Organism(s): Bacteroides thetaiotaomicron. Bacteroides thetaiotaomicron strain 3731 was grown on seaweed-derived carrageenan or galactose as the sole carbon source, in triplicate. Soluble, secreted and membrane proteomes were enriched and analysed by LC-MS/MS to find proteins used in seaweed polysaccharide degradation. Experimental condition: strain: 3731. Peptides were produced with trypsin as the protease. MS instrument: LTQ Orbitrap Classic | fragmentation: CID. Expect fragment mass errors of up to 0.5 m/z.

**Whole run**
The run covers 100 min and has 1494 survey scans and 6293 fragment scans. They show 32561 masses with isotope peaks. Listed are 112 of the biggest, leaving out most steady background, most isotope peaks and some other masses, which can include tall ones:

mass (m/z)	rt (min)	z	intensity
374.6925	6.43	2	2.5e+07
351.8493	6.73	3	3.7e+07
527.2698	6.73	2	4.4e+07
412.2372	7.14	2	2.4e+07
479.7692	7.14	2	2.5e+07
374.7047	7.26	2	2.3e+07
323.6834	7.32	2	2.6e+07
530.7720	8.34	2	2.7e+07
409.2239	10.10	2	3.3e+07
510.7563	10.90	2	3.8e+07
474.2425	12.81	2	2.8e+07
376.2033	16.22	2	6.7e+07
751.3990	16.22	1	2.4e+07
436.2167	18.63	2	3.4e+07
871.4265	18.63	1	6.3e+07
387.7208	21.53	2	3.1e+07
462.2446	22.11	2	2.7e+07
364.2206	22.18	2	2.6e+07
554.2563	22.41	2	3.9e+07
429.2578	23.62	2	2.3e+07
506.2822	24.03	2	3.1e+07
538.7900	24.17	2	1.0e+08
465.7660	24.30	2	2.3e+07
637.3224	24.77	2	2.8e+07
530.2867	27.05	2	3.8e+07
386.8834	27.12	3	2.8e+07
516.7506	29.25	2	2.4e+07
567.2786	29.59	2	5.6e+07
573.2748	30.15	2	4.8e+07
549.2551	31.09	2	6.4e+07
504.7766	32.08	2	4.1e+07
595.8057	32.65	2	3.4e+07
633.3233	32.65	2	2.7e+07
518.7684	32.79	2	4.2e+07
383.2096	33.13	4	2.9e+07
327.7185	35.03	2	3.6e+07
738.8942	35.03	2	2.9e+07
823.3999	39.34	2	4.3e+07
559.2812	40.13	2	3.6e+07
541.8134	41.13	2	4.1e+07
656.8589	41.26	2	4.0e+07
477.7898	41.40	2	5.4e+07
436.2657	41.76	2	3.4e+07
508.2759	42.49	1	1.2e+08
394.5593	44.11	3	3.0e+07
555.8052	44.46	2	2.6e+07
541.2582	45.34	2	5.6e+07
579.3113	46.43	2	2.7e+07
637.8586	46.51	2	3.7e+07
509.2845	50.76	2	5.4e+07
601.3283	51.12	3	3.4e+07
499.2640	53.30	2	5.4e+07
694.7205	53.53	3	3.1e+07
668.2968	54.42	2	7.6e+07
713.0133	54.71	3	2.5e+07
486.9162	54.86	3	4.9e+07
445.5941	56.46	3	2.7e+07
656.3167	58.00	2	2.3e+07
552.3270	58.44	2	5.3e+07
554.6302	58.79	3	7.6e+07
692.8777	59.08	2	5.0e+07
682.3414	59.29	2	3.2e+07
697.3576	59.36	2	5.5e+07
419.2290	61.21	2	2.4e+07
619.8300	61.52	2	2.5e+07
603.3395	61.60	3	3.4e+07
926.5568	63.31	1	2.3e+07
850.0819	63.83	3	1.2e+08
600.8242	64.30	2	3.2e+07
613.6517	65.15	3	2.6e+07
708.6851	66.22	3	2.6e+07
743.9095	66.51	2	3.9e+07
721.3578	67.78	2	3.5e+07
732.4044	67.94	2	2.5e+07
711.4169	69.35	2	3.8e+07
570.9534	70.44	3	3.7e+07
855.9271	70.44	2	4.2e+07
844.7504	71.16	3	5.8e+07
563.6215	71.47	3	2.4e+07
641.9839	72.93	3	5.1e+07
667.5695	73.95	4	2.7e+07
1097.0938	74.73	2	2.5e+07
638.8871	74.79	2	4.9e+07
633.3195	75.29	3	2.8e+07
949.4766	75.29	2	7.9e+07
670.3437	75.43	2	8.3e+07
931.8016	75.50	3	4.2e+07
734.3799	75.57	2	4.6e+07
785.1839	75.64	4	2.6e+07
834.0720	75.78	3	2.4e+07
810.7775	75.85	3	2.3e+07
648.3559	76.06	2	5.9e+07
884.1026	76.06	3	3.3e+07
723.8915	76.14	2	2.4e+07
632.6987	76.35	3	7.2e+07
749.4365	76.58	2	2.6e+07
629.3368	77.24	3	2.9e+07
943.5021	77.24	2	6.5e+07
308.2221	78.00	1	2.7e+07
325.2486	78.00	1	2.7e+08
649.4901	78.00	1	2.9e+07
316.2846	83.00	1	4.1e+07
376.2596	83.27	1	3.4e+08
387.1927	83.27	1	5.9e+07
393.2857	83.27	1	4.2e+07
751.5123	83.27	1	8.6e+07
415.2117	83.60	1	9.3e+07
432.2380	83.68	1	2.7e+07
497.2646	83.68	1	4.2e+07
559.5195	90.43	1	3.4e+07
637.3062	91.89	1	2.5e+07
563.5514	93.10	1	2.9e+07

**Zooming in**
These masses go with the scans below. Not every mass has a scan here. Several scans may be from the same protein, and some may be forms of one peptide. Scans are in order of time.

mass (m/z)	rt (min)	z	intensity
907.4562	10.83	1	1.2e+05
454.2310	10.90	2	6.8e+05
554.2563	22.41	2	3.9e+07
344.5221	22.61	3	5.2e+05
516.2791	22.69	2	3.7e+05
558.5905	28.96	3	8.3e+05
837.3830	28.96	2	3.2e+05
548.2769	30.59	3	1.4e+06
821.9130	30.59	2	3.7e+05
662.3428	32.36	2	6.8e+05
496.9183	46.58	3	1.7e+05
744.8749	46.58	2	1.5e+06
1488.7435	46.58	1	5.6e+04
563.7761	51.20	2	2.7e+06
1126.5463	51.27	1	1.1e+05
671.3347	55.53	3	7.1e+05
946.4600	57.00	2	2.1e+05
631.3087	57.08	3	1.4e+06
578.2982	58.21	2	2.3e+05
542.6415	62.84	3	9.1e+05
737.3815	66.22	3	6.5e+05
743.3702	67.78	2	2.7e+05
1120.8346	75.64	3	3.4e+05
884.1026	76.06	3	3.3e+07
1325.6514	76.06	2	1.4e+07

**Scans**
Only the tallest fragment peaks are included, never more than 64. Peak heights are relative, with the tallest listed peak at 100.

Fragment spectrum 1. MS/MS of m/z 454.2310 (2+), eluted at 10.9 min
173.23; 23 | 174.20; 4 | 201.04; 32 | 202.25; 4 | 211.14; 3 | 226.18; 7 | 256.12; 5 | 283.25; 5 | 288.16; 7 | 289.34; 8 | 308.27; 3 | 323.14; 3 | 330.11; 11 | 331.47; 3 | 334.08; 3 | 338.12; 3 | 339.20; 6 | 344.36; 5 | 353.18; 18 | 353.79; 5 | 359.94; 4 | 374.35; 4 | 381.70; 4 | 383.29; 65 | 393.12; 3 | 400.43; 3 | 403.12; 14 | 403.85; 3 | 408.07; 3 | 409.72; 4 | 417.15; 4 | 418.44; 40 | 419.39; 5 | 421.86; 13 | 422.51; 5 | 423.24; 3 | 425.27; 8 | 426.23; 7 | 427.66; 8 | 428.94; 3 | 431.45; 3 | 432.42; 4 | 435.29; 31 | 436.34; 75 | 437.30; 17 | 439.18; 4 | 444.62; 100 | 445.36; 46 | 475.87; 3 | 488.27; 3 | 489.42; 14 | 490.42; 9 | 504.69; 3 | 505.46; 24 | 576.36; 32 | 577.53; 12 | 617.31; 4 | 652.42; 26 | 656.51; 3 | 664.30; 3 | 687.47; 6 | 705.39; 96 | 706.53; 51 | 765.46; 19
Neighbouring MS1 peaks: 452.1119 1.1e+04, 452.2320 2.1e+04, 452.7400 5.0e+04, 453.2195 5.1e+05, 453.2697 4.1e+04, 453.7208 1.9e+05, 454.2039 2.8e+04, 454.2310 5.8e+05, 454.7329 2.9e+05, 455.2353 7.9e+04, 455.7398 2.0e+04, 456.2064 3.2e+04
Fragment ions:
383.29: y7^2+
400.43: y4-18
403.12: b4
418.44: y4
419.39: y4 M+1
445.36: p-18^2+
505.46: y5
652.42: y6
656.51: b7-18
765.46: y7
Candidates:
* AALM[+15.9949]SPSSK: 0.98
Source protein: Nitroreductase (nfrA1_2, A0A0N7I9S5)

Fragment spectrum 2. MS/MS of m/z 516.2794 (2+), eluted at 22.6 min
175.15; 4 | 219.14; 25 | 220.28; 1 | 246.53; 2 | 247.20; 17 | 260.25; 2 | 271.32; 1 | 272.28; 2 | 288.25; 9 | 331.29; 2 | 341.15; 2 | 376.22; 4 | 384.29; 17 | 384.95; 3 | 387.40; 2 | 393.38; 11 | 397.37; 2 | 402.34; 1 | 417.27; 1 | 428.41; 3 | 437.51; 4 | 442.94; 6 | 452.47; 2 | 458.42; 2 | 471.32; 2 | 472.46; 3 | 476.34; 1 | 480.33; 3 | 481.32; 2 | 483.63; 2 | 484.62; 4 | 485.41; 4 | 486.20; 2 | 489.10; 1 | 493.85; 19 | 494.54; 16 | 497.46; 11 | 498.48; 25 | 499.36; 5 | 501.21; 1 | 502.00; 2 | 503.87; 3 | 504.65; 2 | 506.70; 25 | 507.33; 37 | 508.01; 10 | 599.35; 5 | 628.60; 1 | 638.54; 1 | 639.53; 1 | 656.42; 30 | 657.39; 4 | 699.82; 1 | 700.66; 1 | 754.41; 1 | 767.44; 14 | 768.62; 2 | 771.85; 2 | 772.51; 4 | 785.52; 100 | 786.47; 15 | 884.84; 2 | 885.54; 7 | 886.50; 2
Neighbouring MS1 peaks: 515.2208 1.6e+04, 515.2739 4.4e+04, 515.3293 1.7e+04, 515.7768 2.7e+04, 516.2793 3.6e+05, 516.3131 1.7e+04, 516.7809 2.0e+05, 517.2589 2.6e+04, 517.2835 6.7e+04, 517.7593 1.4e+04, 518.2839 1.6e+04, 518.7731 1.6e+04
Fragment ions:
219.14: a2
247.20: b2
260.25: y2
376.22: b3
384.29: y7-18^2+
393.38: y7^2+
442.94: y8^2+
480.33: y4-18
498.48: y4
499.36: y4 M+1
507.33: p-18^2+
599.35: y5
656.42: y6
657.39: y6 M+1
767.44: y7-18
768.62: y7-18 M+1
772.51: b7
785.52: y7
786.47: y7 M+1
885.54: b8
886.50: b8 M+1
Candidates:
* FVEGTTHLK: 0.99
Source protein: Uncharacterized protein (BatF92_03440, A0A0P0F0F1)

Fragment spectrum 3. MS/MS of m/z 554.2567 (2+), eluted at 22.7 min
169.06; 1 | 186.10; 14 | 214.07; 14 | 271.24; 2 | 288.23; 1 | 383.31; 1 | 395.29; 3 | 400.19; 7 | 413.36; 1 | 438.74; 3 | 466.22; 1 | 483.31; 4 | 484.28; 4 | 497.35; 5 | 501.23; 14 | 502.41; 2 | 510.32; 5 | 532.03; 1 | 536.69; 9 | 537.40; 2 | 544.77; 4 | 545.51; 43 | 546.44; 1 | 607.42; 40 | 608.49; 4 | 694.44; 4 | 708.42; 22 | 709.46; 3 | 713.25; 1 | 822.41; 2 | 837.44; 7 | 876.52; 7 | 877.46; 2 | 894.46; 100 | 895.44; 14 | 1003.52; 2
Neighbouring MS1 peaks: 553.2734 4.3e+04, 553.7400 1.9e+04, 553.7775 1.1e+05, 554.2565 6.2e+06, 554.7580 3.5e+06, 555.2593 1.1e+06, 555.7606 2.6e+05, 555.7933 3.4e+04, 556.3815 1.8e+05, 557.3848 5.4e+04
Fragment ions:
186.10: a2
214.07: b2
288.23: y2
395.29: y6-18^2+
438.74: y7-18^2+
497.35: y8^2+
876.52: y7-18
894.46: y7
895.44: y7 M+1
Candidates:
* NVSDM[+15.9949]EQIR: 0.50
* something else: 0.50
Source protein: Uncharacterized protein (BatF92_41720, A0A679HFZ8), if the peptide is right

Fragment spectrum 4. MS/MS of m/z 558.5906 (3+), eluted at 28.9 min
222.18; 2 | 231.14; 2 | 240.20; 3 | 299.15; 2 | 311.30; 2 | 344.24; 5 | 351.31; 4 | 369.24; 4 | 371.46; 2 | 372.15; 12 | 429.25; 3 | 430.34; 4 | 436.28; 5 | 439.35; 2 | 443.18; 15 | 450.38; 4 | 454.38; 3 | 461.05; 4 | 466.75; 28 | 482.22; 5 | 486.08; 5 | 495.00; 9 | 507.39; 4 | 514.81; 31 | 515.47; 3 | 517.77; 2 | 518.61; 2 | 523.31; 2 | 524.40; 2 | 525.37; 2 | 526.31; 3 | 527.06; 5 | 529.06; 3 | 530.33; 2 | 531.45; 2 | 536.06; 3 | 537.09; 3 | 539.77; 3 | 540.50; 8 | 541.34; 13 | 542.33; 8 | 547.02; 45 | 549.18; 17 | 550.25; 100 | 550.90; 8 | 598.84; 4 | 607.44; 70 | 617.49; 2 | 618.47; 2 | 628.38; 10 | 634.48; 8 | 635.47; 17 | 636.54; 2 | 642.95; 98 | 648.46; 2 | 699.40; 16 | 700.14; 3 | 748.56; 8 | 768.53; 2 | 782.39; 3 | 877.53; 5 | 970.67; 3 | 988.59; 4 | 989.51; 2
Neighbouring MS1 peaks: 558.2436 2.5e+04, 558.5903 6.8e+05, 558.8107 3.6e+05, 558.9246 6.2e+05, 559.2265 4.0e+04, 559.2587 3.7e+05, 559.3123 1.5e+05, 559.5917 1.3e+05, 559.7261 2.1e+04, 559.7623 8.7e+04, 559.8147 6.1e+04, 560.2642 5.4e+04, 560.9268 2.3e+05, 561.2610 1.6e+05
Fragment ions:
372.15: b3-18
443.18: b4-18
466.75: y13^3+
514.81: y9^2+
541.34: y10-18^2+
550.25: y10^2+
607.44: y11^2+
628.38: b6-18
642.95: y12^2+
699.40: y13^2+
Candidates:
* EFIANAGNAEHM[+15.9949]PEK: 0.99
Source protein: Biopolymer transport protein ExbD/TolR (BatF92_33550, A0A139JTP0)

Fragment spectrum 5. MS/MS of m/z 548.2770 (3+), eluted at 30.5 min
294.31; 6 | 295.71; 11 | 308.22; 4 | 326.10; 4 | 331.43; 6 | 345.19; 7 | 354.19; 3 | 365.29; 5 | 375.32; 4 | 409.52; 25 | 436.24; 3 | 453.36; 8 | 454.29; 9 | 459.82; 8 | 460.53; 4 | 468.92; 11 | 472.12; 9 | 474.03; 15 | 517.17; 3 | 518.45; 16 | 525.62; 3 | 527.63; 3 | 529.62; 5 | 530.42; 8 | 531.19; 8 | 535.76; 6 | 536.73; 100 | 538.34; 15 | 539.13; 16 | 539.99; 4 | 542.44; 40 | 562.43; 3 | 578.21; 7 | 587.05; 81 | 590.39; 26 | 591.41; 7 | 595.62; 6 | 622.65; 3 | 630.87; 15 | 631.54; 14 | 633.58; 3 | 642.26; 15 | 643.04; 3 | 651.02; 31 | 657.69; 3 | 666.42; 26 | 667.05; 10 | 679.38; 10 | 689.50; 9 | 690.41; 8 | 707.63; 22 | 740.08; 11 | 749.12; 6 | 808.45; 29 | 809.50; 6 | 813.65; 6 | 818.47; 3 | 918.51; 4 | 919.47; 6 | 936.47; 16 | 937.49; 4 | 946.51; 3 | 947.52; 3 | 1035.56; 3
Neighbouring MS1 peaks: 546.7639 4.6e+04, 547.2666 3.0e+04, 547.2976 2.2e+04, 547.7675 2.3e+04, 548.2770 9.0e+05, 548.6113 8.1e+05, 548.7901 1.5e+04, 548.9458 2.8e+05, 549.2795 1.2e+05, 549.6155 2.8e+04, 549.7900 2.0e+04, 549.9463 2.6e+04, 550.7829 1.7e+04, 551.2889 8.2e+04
Fragment ions:
294.31: y2
365.29: y3
409.52: b7-18^2+
436.24: y4
453.36: b4-18
454.29: b4-17
468.92: y8^2+
472.12: y12^3+
474.03: b8-18^2+
518.45: y9^2+
538.34: b9-18^2+
542.44: p-18^3+
587.05: y10^2+
590.39: b5-18
630.87: b11-18^2+
651.02: y11^2+
666.42: b12-18^2+
679.38: y6
689.50: b6-18
707.63: y12^2+
740.08: b13-18^2+
808.45: y7
809.50: y7 M+1
936.47: y8
937.49: y8 M+1
946.51: b8-18
1035.56: y9
Candidates:
* QTIQHVQEENAAFK: 0.99
Source protein: DUF4348 domain-containing protein (KHY35_01310, A0A6I7ML56)

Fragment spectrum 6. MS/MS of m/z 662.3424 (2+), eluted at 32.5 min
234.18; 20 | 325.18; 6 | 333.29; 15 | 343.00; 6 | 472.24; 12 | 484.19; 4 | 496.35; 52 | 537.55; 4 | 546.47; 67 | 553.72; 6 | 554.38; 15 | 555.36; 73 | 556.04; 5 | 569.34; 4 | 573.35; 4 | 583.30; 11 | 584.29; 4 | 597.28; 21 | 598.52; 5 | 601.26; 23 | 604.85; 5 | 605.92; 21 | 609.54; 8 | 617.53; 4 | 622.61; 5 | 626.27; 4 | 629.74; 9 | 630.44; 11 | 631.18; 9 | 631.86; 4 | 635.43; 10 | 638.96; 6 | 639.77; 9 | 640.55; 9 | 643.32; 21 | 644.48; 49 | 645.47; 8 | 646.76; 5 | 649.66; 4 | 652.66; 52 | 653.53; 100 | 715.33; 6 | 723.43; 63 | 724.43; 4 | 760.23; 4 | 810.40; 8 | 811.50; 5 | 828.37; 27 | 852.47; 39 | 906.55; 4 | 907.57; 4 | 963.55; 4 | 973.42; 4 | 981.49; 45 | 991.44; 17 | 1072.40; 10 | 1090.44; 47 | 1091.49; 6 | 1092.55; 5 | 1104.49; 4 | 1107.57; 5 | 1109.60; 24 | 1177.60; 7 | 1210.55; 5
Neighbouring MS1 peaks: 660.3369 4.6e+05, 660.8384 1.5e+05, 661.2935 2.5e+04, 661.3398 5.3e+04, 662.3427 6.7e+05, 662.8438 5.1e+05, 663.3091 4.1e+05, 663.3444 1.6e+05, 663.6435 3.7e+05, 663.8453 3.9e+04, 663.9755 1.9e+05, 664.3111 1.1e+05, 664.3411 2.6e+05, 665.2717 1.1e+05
Fragment ions:
234.18: y2
325.18: b3-18
333.29: y3
472.24: b4
496.35: y4
546.47: y10-18^2+
555.36: y10^2+
573.35: a5
583.30: b5-18
601.26: b5
605.92: y11^2+
609.54: y5
653.53: p-18^2+
715.33: b7
723.43: y7
724.43: y7 M+1
810.40: b8-18
828.37: b8
852.47: y8
973.42: b9-18
981.49: y9
991.44: b9
1090.44: b10
1109.60: y10
1177.60: b11
1210.55: y11
Candidates:
* ITQEEGGIYVSK: 0.99
Source protein: DUF4348 domain-containing protein (KHY35_01310, A0A6I7ML56)

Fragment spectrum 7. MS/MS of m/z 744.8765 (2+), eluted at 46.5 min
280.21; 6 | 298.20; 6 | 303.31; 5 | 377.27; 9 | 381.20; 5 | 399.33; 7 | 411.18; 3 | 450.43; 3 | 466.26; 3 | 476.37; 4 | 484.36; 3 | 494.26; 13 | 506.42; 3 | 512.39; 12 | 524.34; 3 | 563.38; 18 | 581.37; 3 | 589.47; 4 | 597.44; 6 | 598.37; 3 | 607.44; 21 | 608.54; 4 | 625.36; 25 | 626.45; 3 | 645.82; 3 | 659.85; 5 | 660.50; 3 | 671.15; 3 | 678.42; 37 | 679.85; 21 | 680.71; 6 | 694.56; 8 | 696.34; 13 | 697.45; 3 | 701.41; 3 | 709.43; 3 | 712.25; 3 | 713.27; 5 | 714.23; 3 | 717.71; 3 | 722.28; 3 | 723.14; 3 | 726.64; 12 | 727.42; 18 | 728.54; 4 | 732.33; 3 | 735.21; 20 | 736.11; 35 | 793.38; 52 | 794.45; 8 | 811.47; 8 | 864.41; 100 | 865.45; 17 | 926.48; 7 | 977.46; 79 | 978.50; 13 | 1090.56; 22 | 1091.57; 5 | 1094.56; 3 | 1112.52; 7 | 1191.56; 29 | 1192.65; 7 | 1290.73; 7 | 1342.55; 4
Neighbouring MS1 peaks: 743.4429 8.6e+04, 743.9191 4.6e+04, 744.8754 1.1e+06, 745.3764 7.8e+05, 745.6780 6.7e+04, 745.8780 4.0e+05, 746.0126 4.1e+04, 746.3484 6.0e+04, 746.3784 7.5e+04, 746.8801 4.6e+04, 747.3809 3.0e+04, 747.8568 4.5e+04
Fragment ions:
280.21: b3-18
298.20: b3
377.27: y3
381.20: b4-18
399.33: b4
484.36: a5
494.26: b5-18
506.42: y4
512.39: b5
563.38: y5
597.44: a6
607.44: b6-18
608.54: b6-18 M+1
625.36: b6
626.45: b6 M+1
678.42: y6
694.56: y13^2+
696.34: b7
697.45: b7 M+1
736.11: p-18^2+
793.38: y7
794.45: y7 M+1
811.47: b8
864.41: y8
865.45: y8 M+1
926.48: b9
977.46: y9
978.50: y9 M+1
1090.56: y10
1091.57: y10 M+1
1094.56: b11-18
1112.52: b11
1191.56: y11
1192.65: y11 M+1
1290.73: y12
1342.55: b13
Candidates:
* TPVTLLADDGETEK: 0.99
Source protein: DUF4348 domain-containing protein (KHY35_01310, A0A6I7ML56)

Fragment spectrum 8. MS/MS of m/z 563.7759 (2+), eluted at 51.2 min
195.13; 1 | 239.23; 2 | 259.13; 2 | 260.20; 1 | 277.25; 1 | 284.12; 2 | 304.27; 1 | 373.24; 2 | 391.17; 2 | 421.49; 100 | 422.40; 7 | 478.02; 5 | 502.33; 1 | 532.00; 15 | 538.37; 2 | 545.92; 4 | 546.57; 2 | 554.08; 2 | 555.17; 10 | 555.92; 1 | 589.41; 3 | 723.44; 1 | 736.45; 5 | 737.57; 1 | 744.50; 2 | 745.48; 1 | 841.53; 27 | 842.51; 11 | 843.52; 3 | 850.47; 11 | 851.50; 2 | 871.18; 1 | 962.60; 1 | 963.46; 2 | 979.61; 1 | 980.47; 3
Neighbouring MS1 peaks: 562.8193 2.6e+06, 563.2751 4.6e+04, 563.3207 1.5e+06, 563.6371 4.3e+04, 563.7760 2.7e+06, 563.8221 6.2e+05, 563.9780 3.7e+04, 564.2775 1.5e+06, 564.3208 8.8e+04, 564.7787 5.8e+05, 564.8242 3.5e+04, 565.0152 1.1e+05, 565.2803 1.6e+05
Fragment ions:
259.13: b2-18
391.17: b3
538.37: b4
589.41: y5
736.45: y6
737.57: y6 M+1
850.47: y7
851.50: y7 M+1
980.47: b8
Candidates:
* M[+15.9949]ENFSELIK: 0.90
Source protein: Nitroreductase (nfrA1_2, A0A0N7I9S5)

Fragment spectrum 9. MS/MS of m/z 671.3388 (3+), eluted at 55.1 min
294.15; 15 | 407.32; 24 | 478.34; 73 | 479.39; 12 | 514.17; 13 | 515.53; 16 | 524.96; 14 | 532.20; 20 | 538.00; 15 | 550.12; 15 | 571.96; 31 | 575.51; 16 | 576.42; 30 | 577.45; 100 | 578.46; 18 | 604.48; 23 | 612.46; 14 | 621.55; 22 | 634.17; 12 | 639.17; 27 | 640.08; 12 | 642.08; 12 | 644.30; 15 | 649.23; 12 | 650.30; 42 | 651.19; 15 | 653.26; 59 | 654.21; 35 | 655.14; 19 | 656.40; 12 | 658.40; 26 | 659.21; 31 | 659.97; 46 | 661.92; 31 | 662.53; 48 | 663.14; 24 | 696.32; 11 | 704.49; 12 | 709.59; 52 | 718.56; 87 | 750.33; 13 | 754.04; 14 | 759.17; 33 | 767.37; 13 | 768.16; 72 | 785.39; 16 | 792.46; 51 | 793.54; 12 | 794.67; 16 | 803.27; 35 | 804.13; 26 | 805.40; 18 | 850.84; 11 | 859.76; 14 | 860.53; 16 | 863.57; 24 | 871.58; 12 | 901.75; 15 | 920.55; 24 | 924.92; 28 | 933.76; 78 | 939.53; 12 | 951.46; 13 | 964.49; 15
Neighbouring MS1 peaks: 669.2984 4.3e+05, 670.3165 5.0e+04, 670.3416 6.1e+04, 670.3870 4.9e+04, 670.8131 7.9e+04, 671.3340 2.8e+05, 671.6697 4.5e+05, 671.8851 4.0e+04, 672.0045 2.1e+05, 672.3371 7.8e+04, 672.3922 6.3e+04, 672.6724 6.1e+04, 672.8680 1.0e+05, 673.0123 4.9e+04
Fragment ions:
294.15: y2
407.32: y3
478.34: y4
479.39: y4 M+1
524.96: y9^2+
575.51: y10^2+
577.45: y5
578.46: y5 M+1
604.48: b10^2+
621.55: b5
709.59: b12-18^2+
718.56: b12^2+
750.33: b6
768.16: b13^2+
803.27: b14^2+
805.40: y7
863.57: b7
920.55: y8
933.76: b16^2+
964.49: b8
Candidates:
* KFTDEELTQDEVVALM[+15.9949]K: 0.90
Source protein: Nitroreductase (nfrA1_2, A0A0N7I9S5)

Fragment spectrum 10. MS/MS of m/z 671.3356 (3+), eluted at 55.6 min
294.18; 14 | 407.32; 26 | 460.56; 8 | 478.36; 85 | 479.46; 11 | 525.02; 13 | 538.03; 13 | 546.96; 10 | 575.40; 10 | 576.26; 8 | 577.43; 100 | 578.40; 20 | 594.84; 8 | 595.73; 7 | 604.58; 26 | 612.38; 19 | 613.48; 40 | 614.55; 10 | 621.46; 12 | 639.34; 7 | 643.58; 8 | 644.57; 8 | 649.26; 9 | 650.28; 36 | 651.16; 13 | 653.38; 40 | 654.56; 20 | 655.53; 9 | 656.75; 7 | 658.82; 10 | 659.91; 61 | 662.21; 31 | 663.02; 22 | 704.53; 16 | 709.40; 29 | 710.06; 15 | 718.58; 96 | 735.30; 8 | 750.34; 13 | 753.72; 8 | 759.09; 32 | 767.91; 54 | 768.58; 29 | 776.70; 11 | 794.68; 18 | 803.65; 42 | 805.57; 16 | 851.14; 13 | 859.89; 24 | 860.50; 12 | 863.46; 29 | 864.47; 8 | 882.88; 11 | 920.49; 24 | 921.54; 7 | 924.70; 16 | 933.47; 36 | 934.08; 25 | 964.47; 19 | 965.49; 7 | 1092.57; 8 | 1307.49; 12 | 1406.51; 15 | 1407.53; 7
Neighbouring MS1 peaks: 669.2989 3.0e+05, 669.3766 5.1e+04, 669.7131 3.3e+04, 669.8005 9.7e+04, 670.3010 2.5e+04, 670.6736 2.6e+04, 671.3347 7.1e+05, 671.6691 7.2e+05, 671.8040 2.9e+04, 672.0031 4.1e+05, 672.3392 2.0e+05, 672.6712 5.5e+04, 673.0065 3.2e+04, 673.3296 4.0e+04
Same precursor as scan 9. Recurring here: that scan's y2, y3, y4, y5, y7, y8, y9^2+ and y10^2+.
Fragment ions:
294.18: y2
407.32: y3
478.36: y4
479.46: y4 M+1
525.02: y9^2+
538.03: b9-18^2+
546.96: b9^2+
575.40: y10^2+
577.43: y5
578.40: y5 M+1
604.58: b10^2+
621.46: b5
659.91: b11-18^2+
709.40: b12-18^2+
718.58: b12^2+
750.34: b6
759.09: b13-18^2+
767.91: b13^2+
803.65: b14^2+
805.57: y7
851.14: b15-18^2+
859.89: b15^2+ or y15-18^2+
863.46: b7
864.47: b7 M+1
920.49: y8
921.54: y8 M+1
924.70: b16-18^2+
933.47: b16^2+
964.47: b8
965.49: b8 M+1
1092.57: b9
Candidates:
* KFTDEELTQDEVVALM[+15.9949]K: 0.99
Source protein: Nitroreductase (nfrA1_2, A0A0N7I9S5)

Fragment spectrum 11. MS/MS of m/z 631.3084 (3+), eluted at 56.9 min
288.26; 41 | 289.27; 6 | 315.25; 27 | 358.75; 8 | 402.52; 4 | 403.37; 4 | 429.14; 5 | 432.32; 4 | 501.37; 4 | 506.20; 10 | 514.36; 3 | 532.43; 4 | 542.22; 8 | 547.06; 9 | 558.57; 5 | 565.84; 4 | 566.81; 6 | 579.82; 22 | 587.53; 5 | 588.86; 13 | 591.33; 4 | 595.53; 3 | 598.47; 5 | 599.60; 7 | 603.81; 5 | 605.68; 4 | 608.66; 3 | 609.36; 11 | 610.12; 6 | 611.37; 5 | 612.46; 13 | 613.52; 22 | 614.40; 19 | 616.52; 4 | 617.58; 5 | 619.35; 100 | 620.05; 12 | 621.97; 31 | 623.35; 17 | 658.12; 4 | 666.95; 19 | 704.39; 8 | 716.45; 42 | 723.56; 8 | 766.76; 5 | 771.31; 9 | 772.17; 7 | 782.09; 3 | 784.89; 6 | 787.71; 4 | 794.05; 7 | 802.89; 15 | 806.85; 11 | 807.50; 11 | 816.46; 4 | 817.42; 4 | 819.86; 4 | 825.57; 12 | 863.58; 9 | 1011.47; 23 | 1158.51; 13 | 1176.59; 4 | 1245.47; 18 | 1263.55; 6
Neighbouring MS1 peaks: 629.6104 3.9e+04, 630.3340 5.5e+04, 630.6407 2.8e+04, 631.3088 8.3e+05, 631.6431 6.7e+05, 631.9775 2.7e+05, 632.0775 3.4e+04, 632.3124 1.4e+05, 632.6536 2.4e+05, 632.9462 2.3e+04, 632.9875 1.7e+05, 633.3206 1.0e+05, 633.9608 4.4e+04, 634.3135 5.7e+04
Fragment ions:
288.26: y2
315.25: y5^2+
358.75: y6^2+
403.37: y3
432.32: y7^2+
514.36: y4-18
532.43: y4
579.82: b10-18^2+
588.86: b10^2+
609.36: y10-18^2+
611.37: y5-18
612.46: y5-17
623.35: b11-18^2+
666.95: y11^2+
716.45: y6
723.56: y12^2+
802.89: b14^2+
825.57: y14^2+
863.58: y7
1011.47: b9-18
1176.59: b10
1263.55: b11
Candidates:
* ELGM[+15.9949]LPDKEFSPEDIR: 0.99
Source protein: Uncharacterized protein (BatF92_03440, A0A0P0F0F1)

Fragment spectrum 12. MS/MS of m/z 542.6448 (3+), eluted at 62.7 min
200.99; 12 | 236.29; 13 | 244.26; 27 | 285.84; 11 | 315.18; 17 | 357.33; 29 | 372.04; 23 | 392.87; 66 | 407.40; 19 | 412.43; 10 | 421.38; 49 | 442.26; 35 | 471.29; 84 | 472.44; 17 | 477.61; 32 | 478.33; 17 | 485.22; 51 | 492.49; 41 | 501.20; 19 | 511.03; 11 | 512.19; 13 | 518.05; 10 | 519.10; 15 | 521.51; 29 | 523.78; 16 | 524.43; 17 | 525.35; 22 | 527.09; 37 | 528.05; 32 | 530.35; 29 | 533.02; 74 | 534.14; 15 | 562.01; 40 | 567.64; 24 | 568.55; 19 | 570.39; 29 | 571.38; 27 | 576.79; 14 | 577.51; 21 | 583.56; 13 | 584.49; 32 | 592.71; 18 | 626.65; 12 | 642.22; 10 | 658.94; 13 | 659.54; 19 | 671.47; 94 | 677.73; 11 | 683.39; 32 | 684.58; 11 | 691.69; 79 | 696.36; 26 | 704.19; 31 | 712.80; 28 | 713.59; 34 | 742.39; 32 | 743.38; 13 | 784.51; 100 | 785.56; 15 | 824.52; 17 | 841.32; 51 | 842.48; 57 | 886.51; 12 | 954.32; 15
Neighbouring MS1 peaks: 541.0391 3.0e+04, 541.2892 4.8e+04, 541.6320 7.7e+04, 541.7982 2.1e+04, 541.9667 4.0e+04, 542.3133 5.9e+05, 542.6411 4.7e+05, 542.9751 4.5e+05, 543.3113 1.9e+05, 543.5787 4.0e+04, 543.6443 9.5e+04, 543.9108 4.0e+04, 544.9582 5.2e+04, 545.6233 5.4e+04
Fragment ions:
200.99: b2
244.26: y2
357.33: y3
372.04: b8^2+
392.87: y7^2+
412.43: b9-18^2+
421.38: b9^2+
442.26: b5 or y8^2+
471.29: y9^2+
477.61: b10^2+
485.22: y4
521.51: b11^2+
562.01: b12-18^2+
584.49: y5
592.71: y11^2+
642.22: y12^2+
671.47: y6
677.73: y13^2+
691.69: b14^2+
712.80: y14^2+
742.39: b8
743.38: b8 M+1
784.51: y7
785.56: y7 M+1
841.32: b9
Candidates:
* ISAAVENGVLSVQLPK picked at isotope +1: 0.90
Source protein: Heat shock protein Hsp20 (ERS852557_02001, A0A174RZ40)

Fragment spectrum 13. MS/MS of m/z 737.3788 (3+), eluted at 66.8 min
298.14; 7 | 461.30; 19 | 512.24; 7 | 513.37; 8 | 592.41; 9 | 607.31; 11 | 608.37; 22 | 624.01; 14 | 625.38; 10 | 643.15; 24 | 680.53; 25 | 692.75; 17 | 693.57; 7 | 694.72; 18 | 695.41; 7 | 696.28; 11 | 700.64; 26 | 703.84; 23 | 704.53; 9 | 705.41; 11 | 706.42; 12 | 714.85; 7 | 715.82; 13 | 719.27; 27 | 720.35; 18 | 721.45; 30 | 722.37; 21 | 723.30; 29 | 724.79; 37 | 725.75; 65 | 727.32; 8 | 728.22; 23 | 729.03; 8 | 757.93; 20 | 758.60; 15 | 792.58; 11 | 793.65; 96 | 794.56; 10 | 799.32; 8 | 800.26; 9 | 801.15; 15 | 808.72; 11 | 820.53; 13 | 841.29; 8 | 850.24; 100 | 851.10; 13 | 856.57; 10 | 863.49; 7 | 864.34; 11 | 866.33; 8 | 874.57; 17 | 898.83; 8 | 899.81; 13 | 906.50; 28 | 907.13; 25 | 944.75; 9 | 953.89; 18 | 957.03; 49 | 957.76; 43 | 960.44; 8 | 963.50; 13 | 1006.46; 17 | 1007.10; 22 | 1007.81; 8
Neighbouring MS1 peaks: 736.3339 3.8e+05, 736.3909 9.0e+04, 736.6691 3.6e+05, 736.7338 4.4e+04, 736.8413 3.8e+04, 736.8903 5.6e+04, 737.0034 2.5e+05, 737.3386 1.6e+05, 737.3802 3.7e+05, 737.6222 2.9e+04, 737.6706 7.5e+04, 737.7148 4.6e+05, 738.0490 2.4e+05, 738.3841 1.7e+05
Compared with scan 7, the neutral mass is about 721.38 Da heavier. Shared peaks include that scan's b3, b5, b6 and b7.
Fragment ions:
298.14: b3
512.24: b5
607.31: b12^2+ or b6-18
625.38: b6
643.15: y11^2+
696.28: b7
700.64: y12^2+
757.93: y13^2+
793.65: y14^2+
850.24: y15^2+
906.50: y16^2+
957.03: y17^2+
1006.46: y18^2+
Candidates:
* TPVTLLADDGETEKTFPFTK: 0.90
Source protein: DUF4348 domain-containing protein (KHY35_01310, A0A6I7ML56)

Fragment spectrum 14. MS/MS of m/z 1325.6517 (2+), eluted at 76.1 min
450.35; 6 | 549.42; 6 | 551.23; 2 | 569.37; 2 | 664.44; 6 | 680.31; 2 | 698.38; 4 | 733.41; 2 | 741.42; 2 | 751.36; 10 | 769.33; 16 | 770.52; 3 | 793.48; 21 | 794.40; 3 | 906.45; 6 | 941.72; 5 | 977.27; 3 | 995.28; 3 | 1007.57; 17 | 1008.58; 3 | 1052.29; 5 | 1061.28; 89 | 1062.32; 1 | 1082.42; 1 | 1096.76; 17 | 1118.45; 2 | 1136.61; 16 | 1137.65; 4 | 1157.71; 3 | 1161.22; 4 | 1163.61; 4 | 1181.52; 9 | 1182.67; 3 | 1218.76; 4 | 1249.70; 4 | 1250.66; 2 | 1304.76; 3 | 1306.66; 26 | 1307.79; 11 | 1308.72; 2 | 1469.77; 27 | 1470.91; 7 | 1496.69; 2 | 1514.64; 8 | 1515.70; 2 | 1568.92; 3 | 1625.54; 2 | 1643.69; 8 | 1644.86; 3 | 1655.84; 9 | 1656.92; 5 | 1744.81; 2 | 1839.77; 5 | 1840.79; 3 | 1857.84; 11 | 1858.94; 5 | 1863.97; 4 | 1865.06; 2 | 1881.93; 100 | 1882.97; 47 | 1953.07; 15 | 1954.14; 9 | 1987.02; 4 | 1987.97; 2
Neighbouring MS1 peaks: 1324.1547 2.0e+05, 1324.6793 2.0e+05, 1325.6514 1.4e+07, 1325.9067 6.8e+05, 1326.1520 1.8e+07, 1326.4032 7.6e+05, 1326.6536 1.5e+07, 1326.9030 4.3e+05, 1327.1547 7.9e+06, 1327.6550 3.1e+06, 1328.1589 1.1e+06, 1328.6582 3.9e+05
Fragment ions:
450.35: y3
549.42: y4
664.44: y5
680.31: b7-18
698.38: b7
741.42: a8
751.36: b8-18
769.33: b8
770.52: b8 M+1
793.48: y6
794.40: y6 M+1
906.45: y7
941.72: y16^2+
995.28: b10
1007.57: y8
1008.58: y8 M+1
1061.28: y19^2+
1082.42: b11
1096.76: y20^2+
1118.45: y9-18
1136.61: y9
1137.65: y9 M+1
1161.22: y21^2+
1163.61: b12-18
1181.52: b12
1182.67: b12 M+1
1218.76: y22^2+
1249.70: y10
1250.66: y10 M+1
1306.66: y11
1307.79: y11 M+1
1469.77: y12
1470.91: y12 M+1
1496.69: b15-18
1514.64: b15
1515.70: b15 M+1
1568.92: y13
1643.69: b16
1644.86: b16 M+1
1655.84: y14
1656.92: y14 M+1
1744.81: b17
1839.77: b18-18
1840.79: b18-18 M+1
1857.84: b18
1858.94: b18 M+1
1863.97: y16-18
1865.06: y16-18 M+1
1881.93: y16
1882.97: y16 M+1
1953.07: y17
1954.14: y17 M+1
1987.02: b19
1987.97: b19 M+1
Candidates:
* LTDEAPAAPESVYGLETIEDVFQR: 0.99
Source protein: Bacterodales T6SS protein TssB (ERS852511_03992, A0A174SYS8)

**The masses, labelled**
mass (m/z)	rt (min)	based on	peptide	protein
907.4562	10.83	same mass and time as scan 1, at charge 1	AALM[+15.9949]SPSSK	Nitroreductase (A0A0N7I9S5)
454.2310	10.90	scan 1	AALM[+15.9949]SPSSK	Nitroreductase (A0A0N7I9S5)
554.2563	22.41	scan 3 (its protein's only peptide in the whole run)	NVSDM[+15.9949]EQIR (only a guess)	Uncharacterized protein (A0A679HFZ8), if the peptide is right (rests on one peptide)
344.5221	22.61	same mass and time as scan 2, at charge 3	FVEGTTHLK	Uncharacterized protein (A0A0P0F0F1)
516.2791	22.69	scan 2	FVEGTTHLK	Uncharacterized protein (A0A0P0F0F1)
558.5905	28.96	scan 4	EFIANAGNAEHM[+15.9949]PEK	Biopolymer transport protein ExbD/TolR (A0A139JTP0)
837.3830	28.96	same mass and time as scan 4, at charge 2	EFIANAGNAEHM[+15.9949]PEK	Biopolymer transport protein ExbD/TolR (A0A139JTP0)
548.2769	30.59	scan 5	QTIQHVQEENAAFK	DUF4348 domain-containing protein (A0A6I7ML56)
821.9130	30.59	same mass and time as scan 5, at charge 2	QTIQHVQEENAAFK	DUF4348 domain-containing protein (A0A6I7ML56)
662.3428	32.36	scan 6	ITQEEGGIYVSK	DUF4348 domain-containing protein (A0A6I7ML56)
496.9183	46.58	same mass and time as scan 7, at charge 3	TPVTLLADDGETEK	DUF4348 domain-containing protein (A0A6I7ML56)
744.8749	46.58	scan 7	TPVTLLADDGETEK	DUF4348 domain-containing protein (A0A6I7ML56)
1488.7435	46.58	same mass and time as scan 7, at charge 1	TPVTLLADDGETEK	DUF4348 domain-containing protein (A0A6I7ML56)
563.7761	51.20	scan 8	M[+15.9949]ENFSELIK	Nitroreductase (A0A0N7I9S5)
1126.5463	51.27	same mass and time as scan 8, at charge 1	M[+15.9949]ENFSELIK	Nitroreductase (A0A0N7I9S5)
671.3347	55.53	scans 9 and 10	KFTDEELTQDEVVALM[+15.9949]K	Nitroreductase (A0A0N7I9S5)
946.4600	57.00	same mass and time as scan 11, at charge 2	ELGM[+15.9949]LPDKEFSPEDIR	Uncharacterized protein (A0A0P0F0F1)
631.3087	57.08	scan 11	ELGM[+15.9949]LPDKEFSPEDIR	Uncharacterized protein (A0A0P0F0F1)
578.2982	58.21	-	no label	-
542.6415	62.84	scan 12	ISAAVENGVLSVQLPK picked at isotope +1	Heat shock protein Hsp20 (A0A174RZ40)
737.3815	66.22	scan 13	TPVTLLADDGETEKTFPFTK	DUF4348 domain-containing protein (A0A6I7ML56)
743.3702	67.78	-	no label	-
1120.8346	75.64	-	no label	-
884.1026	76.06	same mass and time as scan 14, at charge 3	LTDEAPAAPESVYGLETIEDVFQR	Bacterodales T6SS protein TssB (A0A174SYS8)
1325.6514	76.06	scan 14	LTDEAPAAPESVYGLETIEDVFQR	Bacterodales T6SS protein TssB (A0A174SYS8)

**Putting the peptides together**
- Scans 1, 8, 9 and 10: 3 peptides of Nitroreductase (nfrA1_2, A0A0N7I9S5). These scans cover residues 1-9 and 16-41 of its 178 residues.
- Scans 2 and 11: 2 peptides of Uncharacterized protein (BatF92_03440, A0A0P0F0F1). These scans cover residues 38-53 and 56-64 of its 100 residues.
- Scans 5, 6, 7 and 13: 4 peptides of DUF4348 domain-containing protein (KHY35_01310, A0A6I7ML56). These scans cover residues 67-86, 102-113 and 168-181 of its 185 residues.